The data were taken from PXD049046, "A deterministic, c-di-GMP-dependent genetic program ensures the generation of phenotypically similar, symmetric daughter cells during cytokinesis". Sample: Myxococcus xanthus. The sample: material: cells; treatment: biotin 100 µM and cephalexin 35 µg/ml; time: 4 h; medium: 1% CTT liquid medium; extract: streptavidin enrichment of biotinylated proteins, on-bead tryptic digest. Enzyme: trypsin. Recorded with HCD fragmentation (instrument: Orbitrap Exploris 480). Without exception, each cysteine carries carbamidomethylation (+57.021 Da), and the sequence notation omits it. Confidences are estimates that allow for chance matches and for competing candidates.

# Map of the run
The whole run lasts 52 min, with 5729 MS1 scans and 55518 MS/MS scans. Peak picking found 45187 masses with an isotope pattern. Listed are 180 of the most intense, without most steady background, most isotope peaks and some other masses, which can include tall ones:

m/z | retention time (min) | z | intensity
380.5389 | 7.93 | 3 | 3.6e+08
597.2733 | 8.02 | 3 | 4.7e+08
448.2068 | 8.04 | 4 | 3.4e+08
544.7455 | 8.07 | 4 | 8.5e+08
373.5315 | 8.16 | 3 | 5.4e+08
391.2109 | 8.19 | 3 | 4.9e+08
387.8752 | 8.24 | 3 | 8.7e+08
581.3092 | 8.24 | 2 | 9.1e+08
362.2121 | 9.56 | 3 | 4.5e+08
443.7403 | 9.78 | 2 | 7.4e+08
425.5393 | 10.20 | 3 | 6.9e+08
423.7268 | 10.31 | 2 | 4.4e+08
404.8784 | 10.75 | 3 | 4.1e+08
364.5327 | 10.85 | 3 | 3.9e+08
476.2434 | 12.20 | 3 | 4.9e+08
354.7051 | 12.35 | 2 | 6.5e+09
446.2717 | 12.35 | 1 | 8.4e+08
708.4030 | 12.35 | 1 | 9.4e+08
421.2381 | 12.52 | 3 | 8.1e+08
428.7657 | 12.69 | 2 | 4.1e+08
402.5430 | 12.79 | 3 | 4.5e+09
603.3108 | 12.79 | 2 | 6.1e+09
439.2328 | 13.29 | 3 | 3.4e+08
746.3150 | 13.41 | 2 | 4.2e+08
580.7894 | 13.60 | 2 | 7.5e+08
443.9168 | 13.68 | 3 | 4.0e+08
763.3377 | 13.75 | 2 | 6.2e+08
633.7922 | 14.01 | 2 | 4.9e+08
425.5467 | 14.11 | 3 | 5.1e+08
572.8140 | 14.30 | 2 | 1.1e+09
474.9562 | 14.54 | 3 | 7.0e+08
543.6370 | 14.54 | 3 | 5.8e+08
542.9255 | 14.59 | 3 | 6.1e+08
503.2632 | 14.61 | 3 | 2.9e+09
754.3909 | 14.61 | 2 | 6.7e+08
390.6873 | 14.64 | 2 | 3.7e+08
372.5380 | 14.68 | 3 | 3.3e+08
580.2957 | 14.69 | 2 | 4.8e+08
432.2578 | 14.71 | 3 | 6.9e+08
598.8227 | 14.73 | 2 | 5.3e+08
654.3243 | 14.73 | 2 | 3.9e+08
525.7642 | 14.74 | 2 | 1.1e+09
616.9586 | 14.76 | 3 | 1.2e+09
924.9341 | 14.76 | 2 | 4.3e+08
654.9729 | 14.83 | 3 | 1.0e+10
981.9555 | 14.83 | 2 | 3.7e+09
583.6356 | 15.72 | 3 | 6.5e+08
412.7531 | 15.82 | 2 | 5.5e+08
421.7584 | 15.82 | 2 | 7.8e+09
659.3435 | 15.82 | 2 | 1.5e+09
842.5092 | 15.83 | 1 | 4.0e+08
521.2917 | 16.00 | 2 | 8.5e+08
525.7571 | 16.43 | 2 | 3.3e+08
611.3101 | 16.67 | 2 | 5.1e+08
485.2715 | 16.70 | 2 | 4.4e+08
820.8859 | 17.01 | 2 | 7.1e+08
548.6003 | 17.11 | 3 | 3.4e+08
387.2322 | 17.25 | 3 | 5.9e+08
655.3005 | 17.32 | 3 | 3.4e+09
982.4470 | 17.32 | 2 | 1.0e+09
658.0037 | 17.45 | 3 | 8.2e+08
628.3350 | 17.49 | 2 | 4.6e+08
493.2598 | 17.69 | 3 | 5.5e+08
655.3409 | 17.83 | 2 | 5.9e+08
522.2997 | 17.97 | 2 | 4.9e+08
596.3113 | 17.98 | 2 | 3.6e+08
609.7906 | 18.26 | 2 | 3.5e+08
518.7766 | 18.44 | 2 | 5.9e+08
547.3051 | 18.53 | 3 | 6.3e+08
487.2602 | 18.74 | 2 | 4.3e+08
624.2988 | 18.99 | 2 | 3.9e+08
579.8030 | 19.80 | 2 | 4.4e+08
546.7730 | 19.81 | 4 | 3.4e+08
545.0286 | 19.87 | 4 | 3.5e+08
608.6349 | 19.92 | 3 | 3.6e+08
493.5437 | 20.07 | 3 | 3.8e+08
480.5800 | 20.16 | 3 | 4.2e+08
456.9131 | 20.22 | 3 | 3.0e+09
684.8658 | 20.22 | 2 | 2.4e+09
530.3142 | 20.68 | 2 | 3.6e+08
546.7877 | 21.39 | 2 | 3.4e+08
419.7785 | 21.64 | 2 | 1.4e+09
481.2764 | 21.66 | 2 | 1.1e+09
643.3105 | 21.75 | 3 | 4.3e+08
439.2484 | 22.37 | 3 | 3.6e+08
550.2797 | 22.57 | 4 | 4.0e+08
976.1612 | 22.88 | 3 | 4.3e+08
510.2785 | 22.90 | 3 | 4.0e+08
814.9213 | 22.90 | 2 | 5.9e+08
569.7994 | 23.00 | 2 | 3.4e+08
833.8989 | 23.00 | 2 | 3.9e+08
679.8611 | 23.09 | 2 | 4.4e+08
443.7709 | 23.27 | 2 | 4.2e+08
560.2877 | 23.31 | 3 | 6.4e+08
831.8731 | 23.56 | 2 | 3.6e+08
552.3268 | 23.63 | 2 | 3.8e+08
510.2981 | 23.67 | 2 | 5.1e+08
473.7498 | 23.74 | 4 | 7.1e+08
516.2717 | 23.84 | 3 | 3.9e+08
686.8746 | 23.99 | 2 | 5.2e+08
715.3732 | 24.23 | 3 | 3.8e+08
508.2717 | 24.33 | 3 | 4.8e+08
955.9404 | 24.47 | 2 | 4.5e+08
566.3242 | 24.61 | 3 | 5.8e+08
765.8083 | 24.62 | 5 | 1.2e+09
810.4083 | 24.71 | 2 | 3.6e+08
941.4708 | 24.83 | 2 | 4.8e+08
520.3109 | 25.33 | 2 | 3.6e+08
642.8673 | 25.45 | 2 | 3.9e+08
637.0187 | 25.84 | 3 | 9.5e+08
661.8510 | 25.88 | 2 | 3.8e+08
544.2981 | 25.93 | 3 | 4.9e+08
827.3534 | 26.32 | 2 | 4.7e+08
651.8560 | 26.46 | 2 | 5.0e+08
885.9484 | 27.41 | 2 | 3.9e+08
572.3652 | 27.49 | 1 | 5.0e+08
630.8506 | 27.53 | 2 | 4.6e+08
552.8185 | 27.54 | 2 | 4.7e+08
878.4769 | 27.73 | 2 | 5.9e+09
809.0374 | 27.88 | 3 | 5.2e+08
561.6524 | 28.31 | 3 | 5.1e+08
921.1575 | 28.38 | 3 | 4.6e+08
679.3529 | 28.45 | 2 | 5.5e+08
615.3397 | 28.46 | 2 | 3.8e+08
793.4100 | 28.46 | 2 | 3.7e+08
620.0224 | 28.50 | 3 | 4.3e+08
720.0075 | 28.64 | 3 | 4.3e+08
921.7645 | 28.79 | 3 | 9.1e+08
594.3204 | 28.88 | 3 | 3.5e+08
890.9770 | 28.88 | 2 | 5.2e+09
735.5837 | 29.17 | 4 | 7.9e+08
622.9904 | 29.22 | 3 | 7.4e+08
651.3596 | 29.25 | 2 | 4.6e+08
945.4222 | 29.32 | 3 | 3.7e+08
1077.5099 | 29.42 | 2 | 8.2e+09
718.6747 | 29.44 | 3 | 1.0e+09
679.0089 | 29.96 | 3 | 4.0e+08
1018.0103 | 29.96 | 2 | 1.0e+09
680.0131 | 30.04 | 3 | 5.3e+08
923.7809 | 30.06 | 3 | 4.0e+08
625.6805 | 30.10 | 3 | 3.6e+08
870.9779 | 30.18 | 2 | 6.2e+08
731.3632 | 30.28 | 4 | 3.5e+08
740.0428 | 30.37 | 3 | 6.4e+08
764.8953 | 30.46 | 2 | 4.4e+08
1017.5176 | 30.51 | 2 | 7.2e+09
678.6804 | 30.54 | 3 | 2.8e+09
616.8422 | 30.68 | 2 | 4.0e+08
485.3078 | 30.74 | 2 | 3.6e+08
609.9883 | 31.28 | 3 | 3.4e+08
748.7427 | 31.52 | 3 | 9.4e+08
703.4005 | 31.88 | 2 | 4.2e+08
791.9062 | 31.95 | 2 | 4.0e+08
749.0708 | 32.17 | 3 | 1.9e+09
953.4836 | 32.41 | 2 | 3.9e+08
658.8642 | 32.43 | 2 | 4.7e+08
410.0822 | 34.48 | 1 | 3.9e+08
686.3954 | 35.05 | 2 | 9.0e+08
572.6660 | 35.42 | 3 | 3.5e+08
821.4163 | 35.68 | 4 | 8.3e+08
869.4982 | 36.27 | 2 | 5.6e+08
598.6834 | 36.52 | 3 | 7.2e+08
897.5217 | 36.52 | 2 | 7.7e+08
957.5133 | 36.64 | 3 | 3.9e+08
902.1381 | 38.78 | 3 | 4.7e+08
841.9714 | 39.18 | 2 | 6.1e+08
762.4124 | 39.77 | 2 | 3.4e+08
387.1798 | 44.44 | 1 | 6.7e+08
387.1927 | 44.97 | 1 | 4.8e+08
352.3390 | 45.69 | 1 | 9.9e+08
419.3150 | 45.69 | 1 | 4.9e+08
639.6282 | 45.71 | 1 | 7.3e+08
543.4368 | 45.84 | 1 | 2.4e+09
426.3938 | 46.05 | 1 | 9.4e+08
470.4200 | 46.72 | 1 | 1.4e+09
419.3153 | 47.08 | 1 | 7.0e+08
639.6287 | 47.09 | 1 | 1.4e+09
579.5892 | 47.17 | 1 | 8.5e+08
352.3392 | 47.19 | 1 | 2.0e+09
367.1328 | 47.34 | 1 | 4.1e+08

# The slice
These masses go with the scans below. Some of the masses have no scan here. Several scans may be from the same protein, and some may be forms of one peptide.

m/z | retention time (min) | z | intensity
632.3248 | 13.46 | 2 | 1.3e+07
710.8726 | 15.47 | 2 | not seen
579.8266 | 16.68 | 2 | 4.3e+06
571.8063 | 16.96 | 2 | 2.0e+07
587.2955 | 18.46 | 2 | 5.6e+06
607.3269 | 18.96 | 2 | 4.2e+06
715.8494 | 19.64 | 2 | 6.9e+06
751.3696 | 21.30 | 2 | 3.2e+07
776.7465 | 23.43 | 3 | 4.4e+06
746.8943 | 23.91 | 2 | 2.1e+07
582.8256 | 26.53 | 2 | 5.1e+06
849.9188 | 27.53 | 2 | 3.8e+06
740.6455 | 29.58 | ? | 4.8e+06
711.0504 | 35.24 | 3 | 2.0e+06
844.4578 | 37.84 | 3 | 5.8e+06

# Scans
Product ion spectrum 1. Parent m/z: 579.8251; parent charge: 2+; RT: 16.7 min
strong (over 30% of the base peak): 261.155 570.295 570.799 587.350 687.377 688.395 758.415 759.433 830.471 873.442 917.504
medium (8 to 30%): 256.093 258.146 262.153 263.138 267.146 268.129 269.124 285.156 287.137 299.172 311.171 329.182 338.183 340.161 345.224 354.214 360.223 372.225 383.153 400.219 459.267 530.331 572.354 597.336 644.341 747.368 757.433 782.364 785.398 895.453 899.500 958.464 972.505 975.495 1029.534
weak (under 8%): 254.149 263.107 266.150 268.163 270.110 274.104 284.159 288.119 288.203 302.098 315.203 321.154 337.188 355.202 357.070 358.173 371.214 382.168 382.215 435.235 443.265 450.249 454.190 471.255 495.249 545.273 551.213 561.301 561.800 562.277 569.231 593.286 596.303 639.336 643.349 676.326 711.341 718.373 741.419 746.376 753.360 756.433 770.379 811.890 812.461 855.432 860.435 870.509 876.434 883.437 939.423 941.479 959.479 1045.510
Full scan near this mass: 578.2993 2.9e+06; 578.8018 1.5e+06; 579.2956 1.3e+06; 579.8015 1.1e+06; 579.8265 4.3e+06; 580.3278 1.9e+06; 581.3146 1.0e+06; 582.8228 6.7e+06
Top candidate: AGLSAATGGIVGGK (almost certain)
From: Uncharacterized protein (MXAN_6152, Q1CZ90)
Peak labels: 258.146: internal GLS, 261.155: y3, 287.137: internal ATGG, 311.171: b4-H2O, 329.182: b4, 360.223: y4, 371.214: y9-H2O++, 372.225: a5, 400.219: b5, 450.249: y11-H2O++, 471.255: b6, 530.331: y6, 587.350: y7, 688.395: y8, 741.419: y9-H2O, 759.433: y9, 812.461: y10-H2O, 830.471: y10, 899.500: y11-H2O, 917.504: y11

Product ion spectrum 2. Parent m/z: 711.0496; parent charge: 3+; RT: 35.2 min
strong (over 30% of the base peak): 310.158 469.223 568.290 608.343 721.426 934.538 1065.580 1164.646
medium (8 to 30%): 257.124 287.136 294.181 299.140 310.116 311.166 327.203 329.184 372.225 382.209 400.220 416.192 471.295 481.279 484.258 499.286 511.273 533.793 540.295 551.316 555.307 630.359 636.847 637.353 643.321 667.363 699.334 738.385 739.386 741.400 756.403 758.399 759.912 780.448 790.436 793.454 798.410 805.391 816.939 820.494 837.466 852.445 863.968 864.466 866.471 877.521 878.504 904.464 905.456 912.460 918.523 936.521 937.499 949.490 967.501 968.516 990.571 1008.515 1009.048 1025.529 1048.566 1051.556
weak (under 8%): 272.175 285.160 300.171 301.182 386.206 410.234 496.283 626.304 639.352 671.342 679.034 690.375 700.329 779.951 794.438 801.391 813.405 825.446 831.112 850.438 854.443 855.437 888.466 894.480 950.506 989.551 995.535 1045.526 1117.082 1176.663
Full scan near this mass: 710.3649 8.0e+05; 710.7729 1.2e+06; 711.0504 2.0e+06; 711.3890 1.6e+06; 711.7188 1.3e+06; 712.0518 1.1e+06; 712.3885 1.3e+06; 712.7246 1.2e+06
Top candidate: ATGGIVGGK[Biotin]VMGGVLGGTVFK (highly likely)
From: Uncharacterized protein (MXAN_6152, Q1CZ90)
Peak labels: 287.136: b4, 294.181: y2, 327.203: internal GGIV, 329.184: internal TGGI, 372.225: a5, 382.209: b5-H2O, 400.220: b5, 469.223: internal GGK[Biotin], 471.295: a6, 481.279: b6-H2O, 484.258: b9++, 499.286: b6, 511.273: internal GK[Biotin]V, 533.793: b10++, 551.316: y5, 568.290: internal VGGK[Biotin], 608.343: y6, 721.426: y7, 759.912: y13++, 816.939: y15++, 820.494: y8, 866.471: y16++, 877.521: y9, 934.538: y10, 949.490: b9-H2O, 967.501: b9, 1048.566: b10-H2O, 1065.580: y11, 1164.646: y12

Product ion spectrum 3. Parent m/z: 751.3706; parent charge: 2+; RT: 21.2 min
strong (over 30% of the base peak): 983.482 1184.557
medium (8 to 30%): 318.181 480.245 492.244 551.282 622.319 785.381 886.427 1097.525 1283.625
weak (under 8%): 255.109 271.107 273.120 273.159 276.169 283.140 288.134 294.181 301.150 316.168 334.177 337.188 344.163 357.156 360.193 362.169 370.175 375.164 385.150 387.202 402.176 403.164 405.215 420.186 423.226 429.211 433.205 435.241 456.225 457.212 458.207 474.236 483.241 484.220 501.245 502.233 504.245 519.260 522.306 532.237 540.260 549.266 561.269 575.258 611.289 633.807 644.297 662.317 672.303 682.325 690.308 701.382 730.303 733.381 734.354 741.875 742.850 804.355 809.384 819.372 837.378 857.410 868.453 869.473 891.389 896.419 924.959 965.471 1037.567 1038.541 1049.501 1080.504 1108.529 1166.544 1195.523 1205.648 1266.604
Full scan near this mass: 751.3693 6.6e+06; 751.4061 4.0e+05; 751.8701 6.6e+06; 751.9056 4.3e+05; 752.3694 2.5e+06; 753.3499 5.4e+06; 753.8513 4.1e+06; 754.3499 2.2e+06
Top candidate: AFVSNPTYAAGEFK (almost certain)
From: Uncharacterized protein (MXAN_6152, Q1CZ90)
Peak labels: 276.169: y2-H2O, 283.140: internal VSN-H2O, 294.181: y2, 301.150: internal VSN, 316.168: internal FVS-H2O, 318.181: b3, 334.177: internal FVS, 344.163: internal PTY-H2O, 362.169: internal PTY, 387.202: b4-H2O, 405.215: b4, 423.226: y3, 433.205: internal PTYA, 480.245: y4, 483.241: y9-H2O++, 492.244: y9++, 501.245: b5-H2O, 502.233: b5-NH3, 504.245: internal PTYAA, 519.260: b5, 540.260: y10-H2O++, 549.266: y10++, 551.282: y5, 561.269: internal PTYAAG, 622.319: y6, 633.807: y12-NH3++, 742.850: precursor-NH3++, 785.381: y7, 886.427: y8, 965.471: y9-H2O, 983.482: y9, 1080.504: y10-NH3, 1097.525: y10, 1166.544: y11-H2O, 1184.557: y11, 1266.604: y12-NH3, 1283.625: y12

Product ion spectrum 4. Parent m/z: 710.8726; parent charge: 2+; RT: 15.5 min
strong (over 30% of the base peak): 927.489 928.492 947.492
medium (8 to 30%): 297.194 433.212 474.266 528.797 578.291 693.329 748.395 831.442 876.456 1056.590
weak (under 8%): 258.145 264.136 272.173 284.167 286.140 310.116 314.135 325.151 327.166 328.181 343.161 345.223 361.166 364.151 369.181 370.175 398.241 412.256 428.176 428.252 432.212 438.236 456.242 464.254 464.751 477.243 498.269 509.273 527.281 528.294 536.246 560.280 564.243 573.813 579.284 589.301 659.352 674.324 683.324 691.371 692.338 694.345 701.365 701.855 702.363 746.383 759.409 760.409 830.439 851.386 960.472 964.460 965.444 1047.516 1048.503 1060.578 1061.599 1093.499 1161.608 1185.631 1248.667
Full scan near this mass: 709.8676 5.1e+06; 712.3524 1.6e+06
Top candidate: ATSTLAQGLTGSGTR (almost certain)
From: Uncharacterized protein (MXAN_6152, Q1CZ90)
Peak labels: 343.161: b4-H2O, 456.242: b5-H2O, 477.243: y5, 527.281: b6-H2O, 560.280: y6-H2O, 578.291: y6, 691.371: y7, 702.363: precursor-NH3++, 748.395: y8, 876.456: y9, 927.489: b10-NH3, 947.492: y10, 1060.578: y11, 1248.667: y13
Likely co-fragmented peptide: SFEKPAAVDEGLR, charge 2, m/z 709.87; its peaks: 345.223: y3, 364.151: b3, 474.266: y4, 589.301: b5, 830.439: b8

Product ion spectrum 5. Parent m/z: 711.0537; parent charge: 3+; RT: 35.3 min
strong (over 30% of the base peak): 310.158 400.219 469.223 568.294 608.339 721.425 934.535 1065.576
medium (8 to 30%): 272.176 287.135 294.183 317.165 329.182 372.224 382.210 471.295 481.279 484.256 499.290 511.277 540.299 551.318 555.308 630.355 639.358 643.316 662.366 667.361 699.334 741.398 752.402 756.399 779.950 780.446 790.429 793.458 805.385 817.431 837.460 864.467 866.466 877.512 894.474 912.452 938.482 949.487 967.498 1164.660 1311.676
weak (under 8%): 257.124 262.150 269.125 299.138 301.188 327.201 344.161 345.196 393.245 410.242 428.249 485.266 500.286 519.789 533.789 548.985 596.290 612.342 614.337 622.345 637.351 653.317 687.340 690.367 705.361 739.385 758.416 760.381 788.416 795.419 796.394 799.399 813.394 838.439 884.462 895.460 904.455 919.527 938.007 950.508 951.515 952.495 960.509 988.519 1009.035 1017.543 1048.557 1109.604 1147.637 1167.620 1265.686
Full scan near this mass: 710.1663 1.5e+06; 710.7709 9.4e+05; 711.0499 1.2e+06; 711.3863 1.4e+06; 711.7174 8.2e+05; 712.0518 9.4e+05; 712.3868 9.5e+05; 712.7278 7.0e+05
The same precursor as scan 2 and at about the same time. Shared peaks include scan 2's y2, y5, y6, y7, y9, y10, y11 and y16++.
Top candidate: ATGGIVGGK[Biotin]VMGGVLGGTVFK (highly likely)
From: Uncharacterized protein (MXAN_6152, Q1CZ90)
Peak labels: 269.125: b4-H2O, 287.135: b4, 294.183: y2, 327.201: internal GGIV, 329.182: internal TGGI, 372.224: a5, 382.210: b5-H2O, 393.245: y3, 400.219: b5, 469.223: internal GGK[Biotin], 471.295: a6, 481.279: b6-H2O, 484.256: b9++, 499.290: b6, 533.789: b10++, 551.318: y5, 568.294: internal VGGK[Biotin], 608.339: y6, 721.425: y7, 788.416: y14++, 866.466: y16++, 877.512: y9, 934.535: y10, 949.487: b9-H2O, 951.515: y18++, 967.498: b9, 1048.557: b10-H2O, 1065.576: y11

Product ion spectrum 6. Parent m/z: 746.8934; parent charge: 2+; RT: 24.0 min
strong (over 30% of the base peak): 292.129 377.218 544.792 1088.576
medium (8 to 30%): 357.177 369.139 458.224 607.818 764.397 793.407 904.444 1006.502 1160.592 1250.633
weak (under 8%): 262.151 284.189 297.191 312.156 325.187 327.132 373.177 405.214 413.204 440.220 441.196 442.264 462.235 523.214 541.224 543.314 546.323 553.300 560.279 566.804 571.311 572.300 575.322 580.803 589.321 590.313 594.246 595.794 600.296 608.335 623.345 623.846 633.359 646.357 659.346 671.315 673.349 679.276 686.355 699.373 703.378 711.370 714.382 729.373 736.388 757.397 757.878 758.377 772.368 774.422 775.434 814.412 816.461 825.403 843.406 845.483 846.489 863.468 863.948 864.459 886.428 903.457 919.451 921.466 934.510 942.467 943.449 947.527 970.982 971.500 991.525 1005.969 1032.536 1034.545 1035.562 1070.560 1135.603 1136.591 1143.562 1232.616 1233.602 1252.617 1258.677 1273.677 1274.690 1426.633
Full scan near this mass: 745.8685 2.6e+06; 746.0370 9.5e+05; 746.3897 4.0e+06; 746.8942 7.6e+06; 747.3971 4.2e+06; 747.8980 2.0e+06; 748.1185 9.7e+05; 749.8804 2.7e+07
Top candidate: YAGIPGAVMSGATAVK (almost certain)
From: Uncharacterized protein (MXAN_6152, Q1CZ90)
Peak labels: 292.129: b3, 325.187: internal GIPG, 377.218: a4, 405.214: b4, 544.792: y12++, 546.323: y6, 633.359: y7, 711.370: b8-H2O, 764.397: y8, 863.468: y9, 934.510: y10, 991.525: y11, 1070.560: y12-H2O, 1088.576: y12, 1258.677: y14

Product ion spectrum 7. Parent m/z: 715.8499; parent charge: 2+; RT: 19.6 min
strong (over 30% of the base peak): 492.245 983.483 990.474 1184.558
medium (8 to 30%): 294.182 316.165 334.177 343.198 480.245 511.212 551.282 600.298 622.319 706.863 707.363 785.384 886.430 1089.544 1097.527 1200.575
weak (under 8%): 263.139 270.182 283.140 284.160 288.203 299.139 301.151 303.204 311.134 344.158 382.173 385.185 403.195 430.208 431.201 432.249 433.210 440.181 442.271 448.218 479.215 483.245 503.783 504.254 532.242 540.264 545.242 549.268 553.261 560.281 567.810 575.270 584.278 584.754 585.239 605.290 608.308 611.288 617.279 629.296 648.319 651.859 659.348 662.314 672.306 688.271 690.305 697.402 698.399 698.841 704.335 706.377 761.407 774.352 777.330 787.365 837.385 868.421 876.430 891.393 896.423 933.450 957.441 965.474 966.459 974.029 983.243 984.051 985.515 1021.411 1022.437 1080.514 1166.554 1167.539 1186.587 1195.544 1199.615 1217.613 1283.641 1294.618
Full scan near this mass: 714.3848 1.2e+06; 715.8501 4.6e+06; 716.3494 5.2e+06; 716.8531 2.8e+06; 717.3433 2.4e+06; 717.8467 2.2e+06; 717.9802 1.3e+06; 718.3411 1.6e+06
Compared with scan 3, the neutral mass is about 71.04 Da lighter. Shared peaks include that scan's y6, y7, y8, y9, y9++, y10, y10++ and y11. Shifted by that mass: scan 3's b4 to 334.177 (b3 here), b5 to 448.218 (b4 here).
Top candidate: FVSNPTYAAGEFK (almost certain)
From: Uncharacterized protein (MXAN_6152, Q1CZ90)
Peak labels: 283.140: internal VSN-H2O, 294.182: y2, 301.151: internal VSN, 316.165: b3-H2O, 334.177: b3, 430.208: b4-H2O, 433.210: internal PTYA, 448.218: b4, 480.245: y4, 483.245: y9-H2O++, 492.245: y9++, 540.264: y10-H2O++, 549.268: y10++, 551.282: y5, 605.290: y6-NH3, 622.319: y6, 629.296: b6-NH3, 785.384: y7, 868.421: y8-H2O, 886.430: y8, 933.450: b9-H2O, 965.474: y9-H2O, 966.459: y9-NH3, 983.483: y9, 990.474: b10-H2O, 1097.527: y10, 1166.554: y11-H2O, 1167.539: y11-NH3, 1184.558: y11

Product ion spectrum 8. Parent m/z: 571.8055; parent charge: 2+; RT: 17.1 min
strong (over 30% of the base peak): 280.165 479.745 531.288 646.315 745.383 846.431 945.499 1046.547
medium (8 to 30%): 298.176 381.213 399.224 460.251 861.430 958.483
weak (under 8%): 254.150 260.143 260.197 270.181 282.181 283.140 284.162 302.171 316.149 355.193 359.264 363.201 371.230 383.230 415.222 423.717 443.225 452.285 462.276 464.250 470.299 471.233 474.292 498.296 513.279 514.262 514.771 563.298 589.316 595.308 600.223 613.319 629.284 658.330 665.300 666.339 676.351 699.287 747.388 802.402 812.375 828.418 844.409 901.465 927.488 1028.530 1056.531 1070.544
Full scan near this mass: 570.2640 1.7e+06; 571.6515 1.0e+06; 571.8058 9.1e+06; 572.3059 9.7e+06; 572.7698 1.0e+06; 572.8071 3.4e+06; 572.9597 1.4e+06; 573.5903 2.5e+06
Top candidate: ALPNASDDVLK (highly likely)
From: Uncharacterized protein (MXAN_6152, Q1CZ90)
Peak labels: 260.197: y2, 282.181: b3, 359.264: y3, 471.233: y9-NH3++, 474.292: y4, 479.745: y9++, 563.298: precursor-NH3++, 589.316: y5, 676.351: y6, 747.388: y7, 844.409: y8-NH3, 861.430: y8, 958.483: y9

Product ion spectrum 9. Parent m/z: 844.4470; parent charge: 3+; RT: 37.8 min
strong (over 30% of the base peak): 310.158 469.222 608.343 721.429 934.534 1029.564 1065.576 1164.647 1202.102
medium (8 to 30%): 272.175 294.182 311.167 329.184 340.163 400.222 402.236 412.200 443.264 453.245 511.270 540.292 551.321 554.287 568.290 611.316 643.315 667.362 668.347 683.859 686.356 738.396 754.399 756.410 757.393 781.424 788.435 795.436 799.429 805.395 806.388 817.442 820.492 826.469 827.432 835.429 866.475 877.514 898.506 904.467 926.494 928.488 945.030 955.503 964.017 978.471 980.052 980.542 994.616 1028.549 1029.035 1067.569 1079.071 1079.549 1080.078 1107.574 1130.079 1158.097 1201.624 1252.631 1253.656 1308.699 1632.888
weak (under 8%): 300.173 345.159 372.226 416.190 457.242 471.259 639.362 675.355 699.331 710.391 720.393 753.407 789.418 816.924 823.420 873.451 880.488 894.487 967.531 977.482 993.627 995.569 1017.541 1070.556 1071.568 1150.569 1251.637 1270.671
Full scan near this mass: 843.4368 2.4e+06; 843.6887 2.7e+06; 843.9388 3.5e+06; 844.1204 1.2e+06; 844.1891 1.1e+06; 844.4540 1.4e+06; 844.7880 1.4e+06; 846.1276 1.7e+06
Top candidate: AGLSAATGGIVGGK[Biotin]VMGGVLGGTVFK isolated at M+1 (highly likely)
From: Uncharacterized protein (MXAN_6152, Q1CZ90)
Peak labels: 294.182: y2, 311.167: b4-H2O, 329.184: b4, 345.159: internal VMGG, 372.226: a5, 400.222: b5, 402.236: y8-NH3++, 412.200: internal GK[Biotin], 443.264: a6, 453.245: b6-H2O, 469.222: internal GGK[Biotin], 471.259: b6, 511.270: internal GK[Biotin]V, 551.321: y5, 554.287: b7-H2O, 568.290: internal VGGK[Biotin], 608.343: y6, 611.316: b8-H2O, 668.347: b9-H2O, 675.355: b14-NH3++, 683.859: b14++, 686.356: b9, 721.429: y7, 781.424: b10-H2O, 788.435: y14++, 799.429: b10, 816.924: y15++, 820.492: y8, 827.432: b17++, 866.475: y16++, 877.514: y9, 880.488: b11-H2O, 898.506: b11, 934.534: y10, 955.503: b12, 980.052: y19++, 1065.576: y11, 1164.647: y12, 1632.888: y15

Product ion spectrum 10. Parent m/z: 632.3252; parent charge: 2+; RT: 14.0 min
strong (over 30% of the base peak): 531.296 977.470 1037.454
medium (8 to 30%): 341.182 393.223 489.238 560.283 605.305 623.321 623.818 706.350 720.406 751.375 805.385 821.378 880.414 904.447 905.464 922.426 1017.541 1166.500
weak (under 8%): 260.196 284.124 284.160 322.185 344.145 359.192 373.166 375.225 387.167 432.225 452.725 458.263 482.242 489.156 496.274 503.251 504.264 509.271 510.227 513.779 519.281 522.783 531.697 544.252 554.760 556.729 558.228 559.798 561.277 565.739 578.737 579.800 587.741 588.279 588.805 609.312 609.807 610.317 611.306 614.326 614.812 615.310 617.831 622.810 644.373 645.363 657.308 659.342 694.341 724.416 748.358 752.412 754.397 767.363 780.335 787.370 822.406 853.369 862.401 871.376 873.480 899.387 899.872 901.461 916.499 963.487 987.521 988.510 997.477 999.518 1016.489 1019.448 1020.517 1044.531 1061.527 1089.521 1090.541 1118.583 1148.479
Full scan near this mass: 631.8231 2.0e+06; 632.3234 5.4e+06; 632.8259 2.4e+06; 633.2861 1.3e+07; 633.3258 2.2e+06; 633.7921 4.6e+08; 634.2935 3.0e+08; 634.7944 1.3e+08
Top candidate: IVEYGPPDAFR (about even)
From: ABC transporter ATP-binding protein (BHS09_36240, A0AAE6G6W1), if the peptide is right
Peak labels: 322.185: y2, 393.223: y3, 452.725: y8-H2O++, 588.279: y5-NH3, 605.305: y5, 623.321: precursor-H2O++, 623.818: precursor-NH3++, 659.342: b6, 904.447: y8-H2O, 922.426: y8, 1061.527: a10, 1089.521: b10

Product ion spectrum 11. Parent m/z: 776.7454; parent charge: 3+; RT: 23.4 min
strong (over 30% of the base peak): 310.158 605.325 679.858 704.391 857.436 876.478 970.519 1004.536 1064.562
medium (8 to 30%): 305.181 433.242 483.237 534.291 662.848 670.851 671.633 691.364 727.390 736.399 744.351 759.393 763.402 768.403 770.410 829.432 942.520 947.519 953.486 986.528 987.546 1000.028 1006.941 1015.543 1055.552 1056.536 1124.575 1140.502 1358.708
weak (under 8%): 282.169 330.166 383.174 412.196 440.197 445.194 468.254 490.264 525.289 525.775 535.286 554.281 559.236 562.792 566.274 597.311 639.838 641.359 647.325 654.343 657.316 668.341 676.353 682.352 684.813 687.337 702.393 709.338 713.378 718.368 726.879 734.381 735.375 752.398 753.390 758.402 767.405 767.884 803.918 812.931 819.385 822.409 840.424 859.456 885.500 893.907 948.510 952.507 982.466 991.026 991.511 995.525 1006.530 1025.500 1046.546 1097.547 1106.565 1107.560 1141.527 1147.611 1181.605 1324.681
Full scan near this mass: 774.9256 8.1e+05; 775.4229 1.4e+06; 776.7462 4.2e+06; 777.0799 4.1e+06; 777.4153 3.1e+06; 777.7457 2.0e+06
Top candidate: TVEDNKGLIK[Biotin]GATAVATQSAK (highly likely)
From: Uncharacterized protein (MXAN_6152, Q1CZ90)
Peak labels: 305.181: y3, 330.166: b3, 433.242: y4, 445.194: b4, 483.237: internal K[Biotin]GA, 534.291: y5, 559.236: b5, 605.325: y6, 654.343: b10-NH3++, 662.848: b10++, 670.851: y12-H2O++, 679.858: y12++, 682.352: b11-H2O++, 687.337: b6, 691.364: b11++, 704.391: y7, 718.368: b12-NH3++, 726.879: b12++, 727.390: y13-H2O++, 736.399: y13++, 744.351: b7, 758.402: y8-NH3, 768.403: b13-H2O++, 803.918: b14-H2O++, 812.931: b14++, 857.436: b8, 859.456: y9-NH3, 876.478: y9, 885.500: y16++, 942.520: y17++, 947.519: y10, 952.507: b9-H2O, 953.486: b9-NH3, 970.519: b9, 986.528: y11-H2O, 991.026: y18-H2O++, 991.511: y18-NH3++, 1000.028: y18++, 1004.536: y11, 1055.552: y19-H2O++, 1064.562: y19++, 1324.681: b10, 1358.708: y12

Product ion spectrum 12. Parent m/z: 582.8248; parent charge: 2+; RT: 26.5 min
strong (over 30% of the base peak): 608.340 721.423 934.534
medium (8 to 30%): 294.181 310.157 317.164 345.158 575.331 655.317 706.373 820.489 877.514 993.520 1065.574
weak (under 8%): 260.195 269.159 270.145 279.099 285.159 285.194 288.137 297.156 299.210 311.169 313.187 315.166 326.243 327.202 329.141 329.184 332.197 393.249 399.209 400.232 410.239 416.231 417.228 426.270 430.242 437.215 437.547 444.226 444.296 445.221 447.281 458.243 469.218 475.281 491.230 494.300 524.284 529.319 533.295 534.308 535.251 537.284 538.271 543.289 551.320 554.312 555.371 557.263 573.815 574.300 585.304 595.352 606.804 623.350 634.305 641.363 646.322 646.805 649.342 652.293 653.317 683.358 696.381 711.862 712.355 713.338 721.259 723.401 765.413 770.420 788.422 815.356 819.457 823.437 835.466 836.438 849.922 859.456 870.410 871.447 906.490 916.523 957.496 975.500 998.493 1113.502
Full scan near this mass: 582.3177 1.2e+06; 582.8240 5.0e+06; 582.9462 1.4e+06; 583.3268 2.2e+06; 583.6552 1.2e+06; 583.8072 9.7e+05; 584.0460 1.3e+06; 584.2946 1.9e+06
Compared with scan 2, the neutral mass is about 966.49 Da lighter. The peaks in common include that scan's y2, y5, y6, y7, y8, y9, y10 and y11.
Top candidate: VMGGVLGGTVFK (almost certain)
From: Uncharacterized protein (MXAN_6152, Q1CZ90)
Peak labels: 288.137: b3, 294.181: y2, 315.166: internal GGTV, 317.164: a4, 327.202: internal GGVL, 329.184: internal LGGT, 345.158: b4, 393.249: y3, 416.231: a5, 444.226: b5, 494.300: y4, 524.284: y11-H2O++, 533.295: y11++, 551.320: y5, 573.815: precursor-H2O++, 608.340: y6, 721.423: y7, 820.489: y8, 877.514: y9, 916.523: y10-H2O, 934.534: y10, 1065.574: y11

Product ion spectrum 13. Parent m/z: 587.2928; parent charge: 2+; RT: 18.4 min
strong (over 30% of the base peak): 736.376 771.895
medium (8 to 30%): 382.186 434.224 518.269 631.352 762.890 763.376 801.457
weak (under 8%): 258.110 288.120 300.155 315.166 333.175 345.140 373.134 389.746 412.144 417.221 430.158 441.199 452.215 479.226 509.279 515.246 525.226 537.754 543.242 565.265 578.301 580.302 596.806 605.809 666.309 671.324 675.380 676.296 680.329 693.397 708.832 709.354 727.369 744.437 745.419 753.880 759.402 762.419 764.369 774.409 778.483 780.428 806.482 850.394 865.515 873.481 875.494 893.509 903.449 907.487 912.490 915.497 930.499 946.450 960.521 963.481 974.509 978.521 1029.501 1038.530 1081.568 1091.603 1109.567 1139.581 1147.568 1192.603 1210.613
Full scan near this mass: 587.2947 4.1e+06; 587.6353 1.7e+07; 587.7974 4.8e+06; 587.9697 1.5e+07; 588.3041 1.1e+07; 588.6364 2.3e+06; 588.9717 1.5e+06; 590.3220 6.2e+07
Top candidate: N[Deamidated]GAEGLLTGANR (highly likely)
From: Uncharacterized protein (MXAN_6152, Q1CZ90)
Peak labels: 258.110: internal GAE, 300.155: internal EGL, 345.140: a4, 373.134: b4, 412.144: b5-H2O, 417.221: y4, 430.158: b5, 515.246: a6, 518.269: y5, 525.226: b6-H2O, 543.242: b6, 631.352: y6, 744.437: y7, 801.457: y8, 912.490: y9-H2O, 930.499: y9

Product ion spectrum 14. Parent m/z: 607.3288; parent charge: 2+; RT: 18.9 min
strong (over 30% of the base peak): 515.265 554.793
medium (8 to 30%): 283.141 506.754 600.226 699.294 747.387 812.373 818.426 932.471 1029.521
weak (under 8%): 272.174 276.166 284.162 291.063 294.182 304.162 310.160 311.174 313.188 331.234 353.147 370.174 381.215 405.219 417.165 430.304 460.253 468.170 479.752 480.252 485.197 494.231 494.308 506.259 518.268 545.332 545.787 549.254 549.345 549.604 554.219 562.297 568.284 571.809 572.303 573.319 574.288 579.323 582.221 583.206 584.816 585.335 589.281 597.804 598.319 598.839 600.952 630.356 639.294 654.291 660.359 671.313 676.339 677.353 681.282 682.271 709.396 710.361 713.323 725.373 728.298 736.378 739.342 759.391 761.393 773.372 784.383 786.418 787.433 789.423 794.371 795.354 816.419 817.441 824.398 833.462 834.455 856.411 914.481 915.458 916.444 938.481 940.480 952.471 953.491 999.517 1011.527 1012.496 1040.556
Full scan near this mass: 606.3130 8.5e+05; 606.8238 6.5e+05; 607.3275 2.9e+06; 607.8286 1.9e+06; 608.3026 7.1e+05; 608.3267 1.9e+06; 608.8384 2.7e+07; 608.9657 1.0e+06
Compared with scan 8, the neutral mass is about 71.05 Da heavier. Moved by the same mass: that scan's y2 to 331.234 (y3 here), y3 to 430.304 (y4 here), y4 to 545.332 (y5 here), y5 to 660.359 (y6 here), y6 to 747.387 (y7 here).
Top candidate: ALPNASDDVLKA (highly likely)
From: Uncharacterized protein (MXAN_6152, Q1CZ90)
Peak labels: 283.141: internal PNA, 331.234: y3, 370.174: internal PNAS, 417.165: internal SDDV, 430.304: y4, 485.197: internal PNASD, 506.259: y10-H2O++, 506.754: y10-NH3++, 515.265: y10++, 545.332: y5, 571.809: y11++, 598.319: precursor-H2O++, 600.226: internal PNASDD, 660.359: y6, 747.387: y7, 818.426: y8, 932.471: y9, 1012.496: y10-NH3, 1029.521: y10

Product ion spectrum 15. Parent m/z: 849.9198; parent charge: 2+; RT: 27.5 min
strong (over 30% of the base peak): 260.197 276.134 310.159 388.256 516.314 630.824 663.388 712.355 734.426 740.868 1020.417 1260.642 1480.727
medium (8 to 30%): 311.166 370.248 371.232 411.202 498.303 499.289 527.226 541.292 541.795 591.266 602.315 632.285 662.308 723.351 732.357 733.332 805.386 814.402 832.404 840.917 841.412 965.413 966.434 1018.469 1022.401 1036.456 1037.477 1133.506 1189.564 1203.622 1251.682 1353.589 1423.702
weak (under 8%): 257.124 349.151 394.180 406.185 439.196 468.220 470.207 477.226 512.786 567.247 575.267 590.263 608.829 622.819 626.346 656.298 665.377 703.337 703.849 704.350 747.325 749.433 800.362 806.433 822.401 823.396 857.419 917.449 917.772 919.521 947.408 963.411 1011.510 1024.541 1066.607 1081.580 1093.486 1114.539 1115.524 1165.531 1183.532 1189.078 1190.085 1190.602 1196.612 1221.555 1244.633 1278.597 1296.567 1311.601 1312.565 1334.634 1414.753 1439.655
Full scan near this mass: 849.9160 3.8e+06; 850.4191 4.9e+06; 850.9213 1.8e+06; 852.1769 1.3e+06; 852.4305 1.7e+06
Top candidate: no reliable match

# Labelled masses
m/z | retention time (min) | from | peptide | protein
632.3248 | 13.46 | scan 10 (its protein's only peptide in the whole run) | IVEYGPPDAFR (uncertain) | ABC transporter ATP-binding protein (A0AAE6G6W1), if the peptide is right (rests on one peptide)
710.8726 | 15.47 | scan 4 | ATSTLAQGLTGSGTR | Uncharacterized protein (Q1CZ90)
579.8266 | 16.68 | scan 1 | AGLSAATGGIVGGK | Uncharacterized protein (Q1CZ90)
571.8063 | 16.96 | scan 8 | ALPNASDDVLK | Uncharacterized protein (Q1CZ90)
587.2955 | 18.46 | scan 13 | N[Deamidated]GAEGLLTGANR | Uncharacterized protein (Q1CZ90)
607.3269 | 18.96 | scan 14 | ALPNASDDVLKA | Uncharacterized protein (Q1CZ90)
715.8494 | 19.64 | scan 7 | FVSNPTYAAGEFK | Uncharacterized protein (Q1CZ90)
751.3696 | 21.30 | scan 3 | AFVSNPTYAAGEFK | Uncharacterized protein (Q1CZ90)
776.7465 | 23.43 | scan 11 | TVEDNKGLIK[Biotin]GATAVATQSAK | Uncharacterized protein (Q1CZ90)
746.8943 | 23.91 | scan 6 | YAGIPGAVMSGATAVK | Uncharacterized protein (Q1CZ90)
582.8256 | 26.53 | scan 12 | VMGGVLGGTVFK | Uncharacterized protein (Q1CZ90)
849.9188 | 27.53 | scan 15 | unknown | -
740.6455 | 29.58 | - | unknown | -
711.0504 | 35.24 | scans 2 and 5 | ATGGIVGGK[Biotin]VMGGVLGGTVFK | Uncharacterized protein (Q1CZ90)
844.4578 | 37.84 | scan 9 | AGLSAATGGIVGGK[Biotin]VMGGVLGGTVFK isolated at M+1 | Uncharacterized protein (Q1CZ90)

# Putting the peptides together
- Scans 1, 2, 3, 4, 5, 6, 7, 8, 9, 11, 12, 13 and 14: 12 peptides of Uncharacterized protein (MXAN_6152, Q1CZ90). These scans cover residues 101-121, 138-163, 178-193, 220-245, 261-272 and 304-318 of its 423 residues.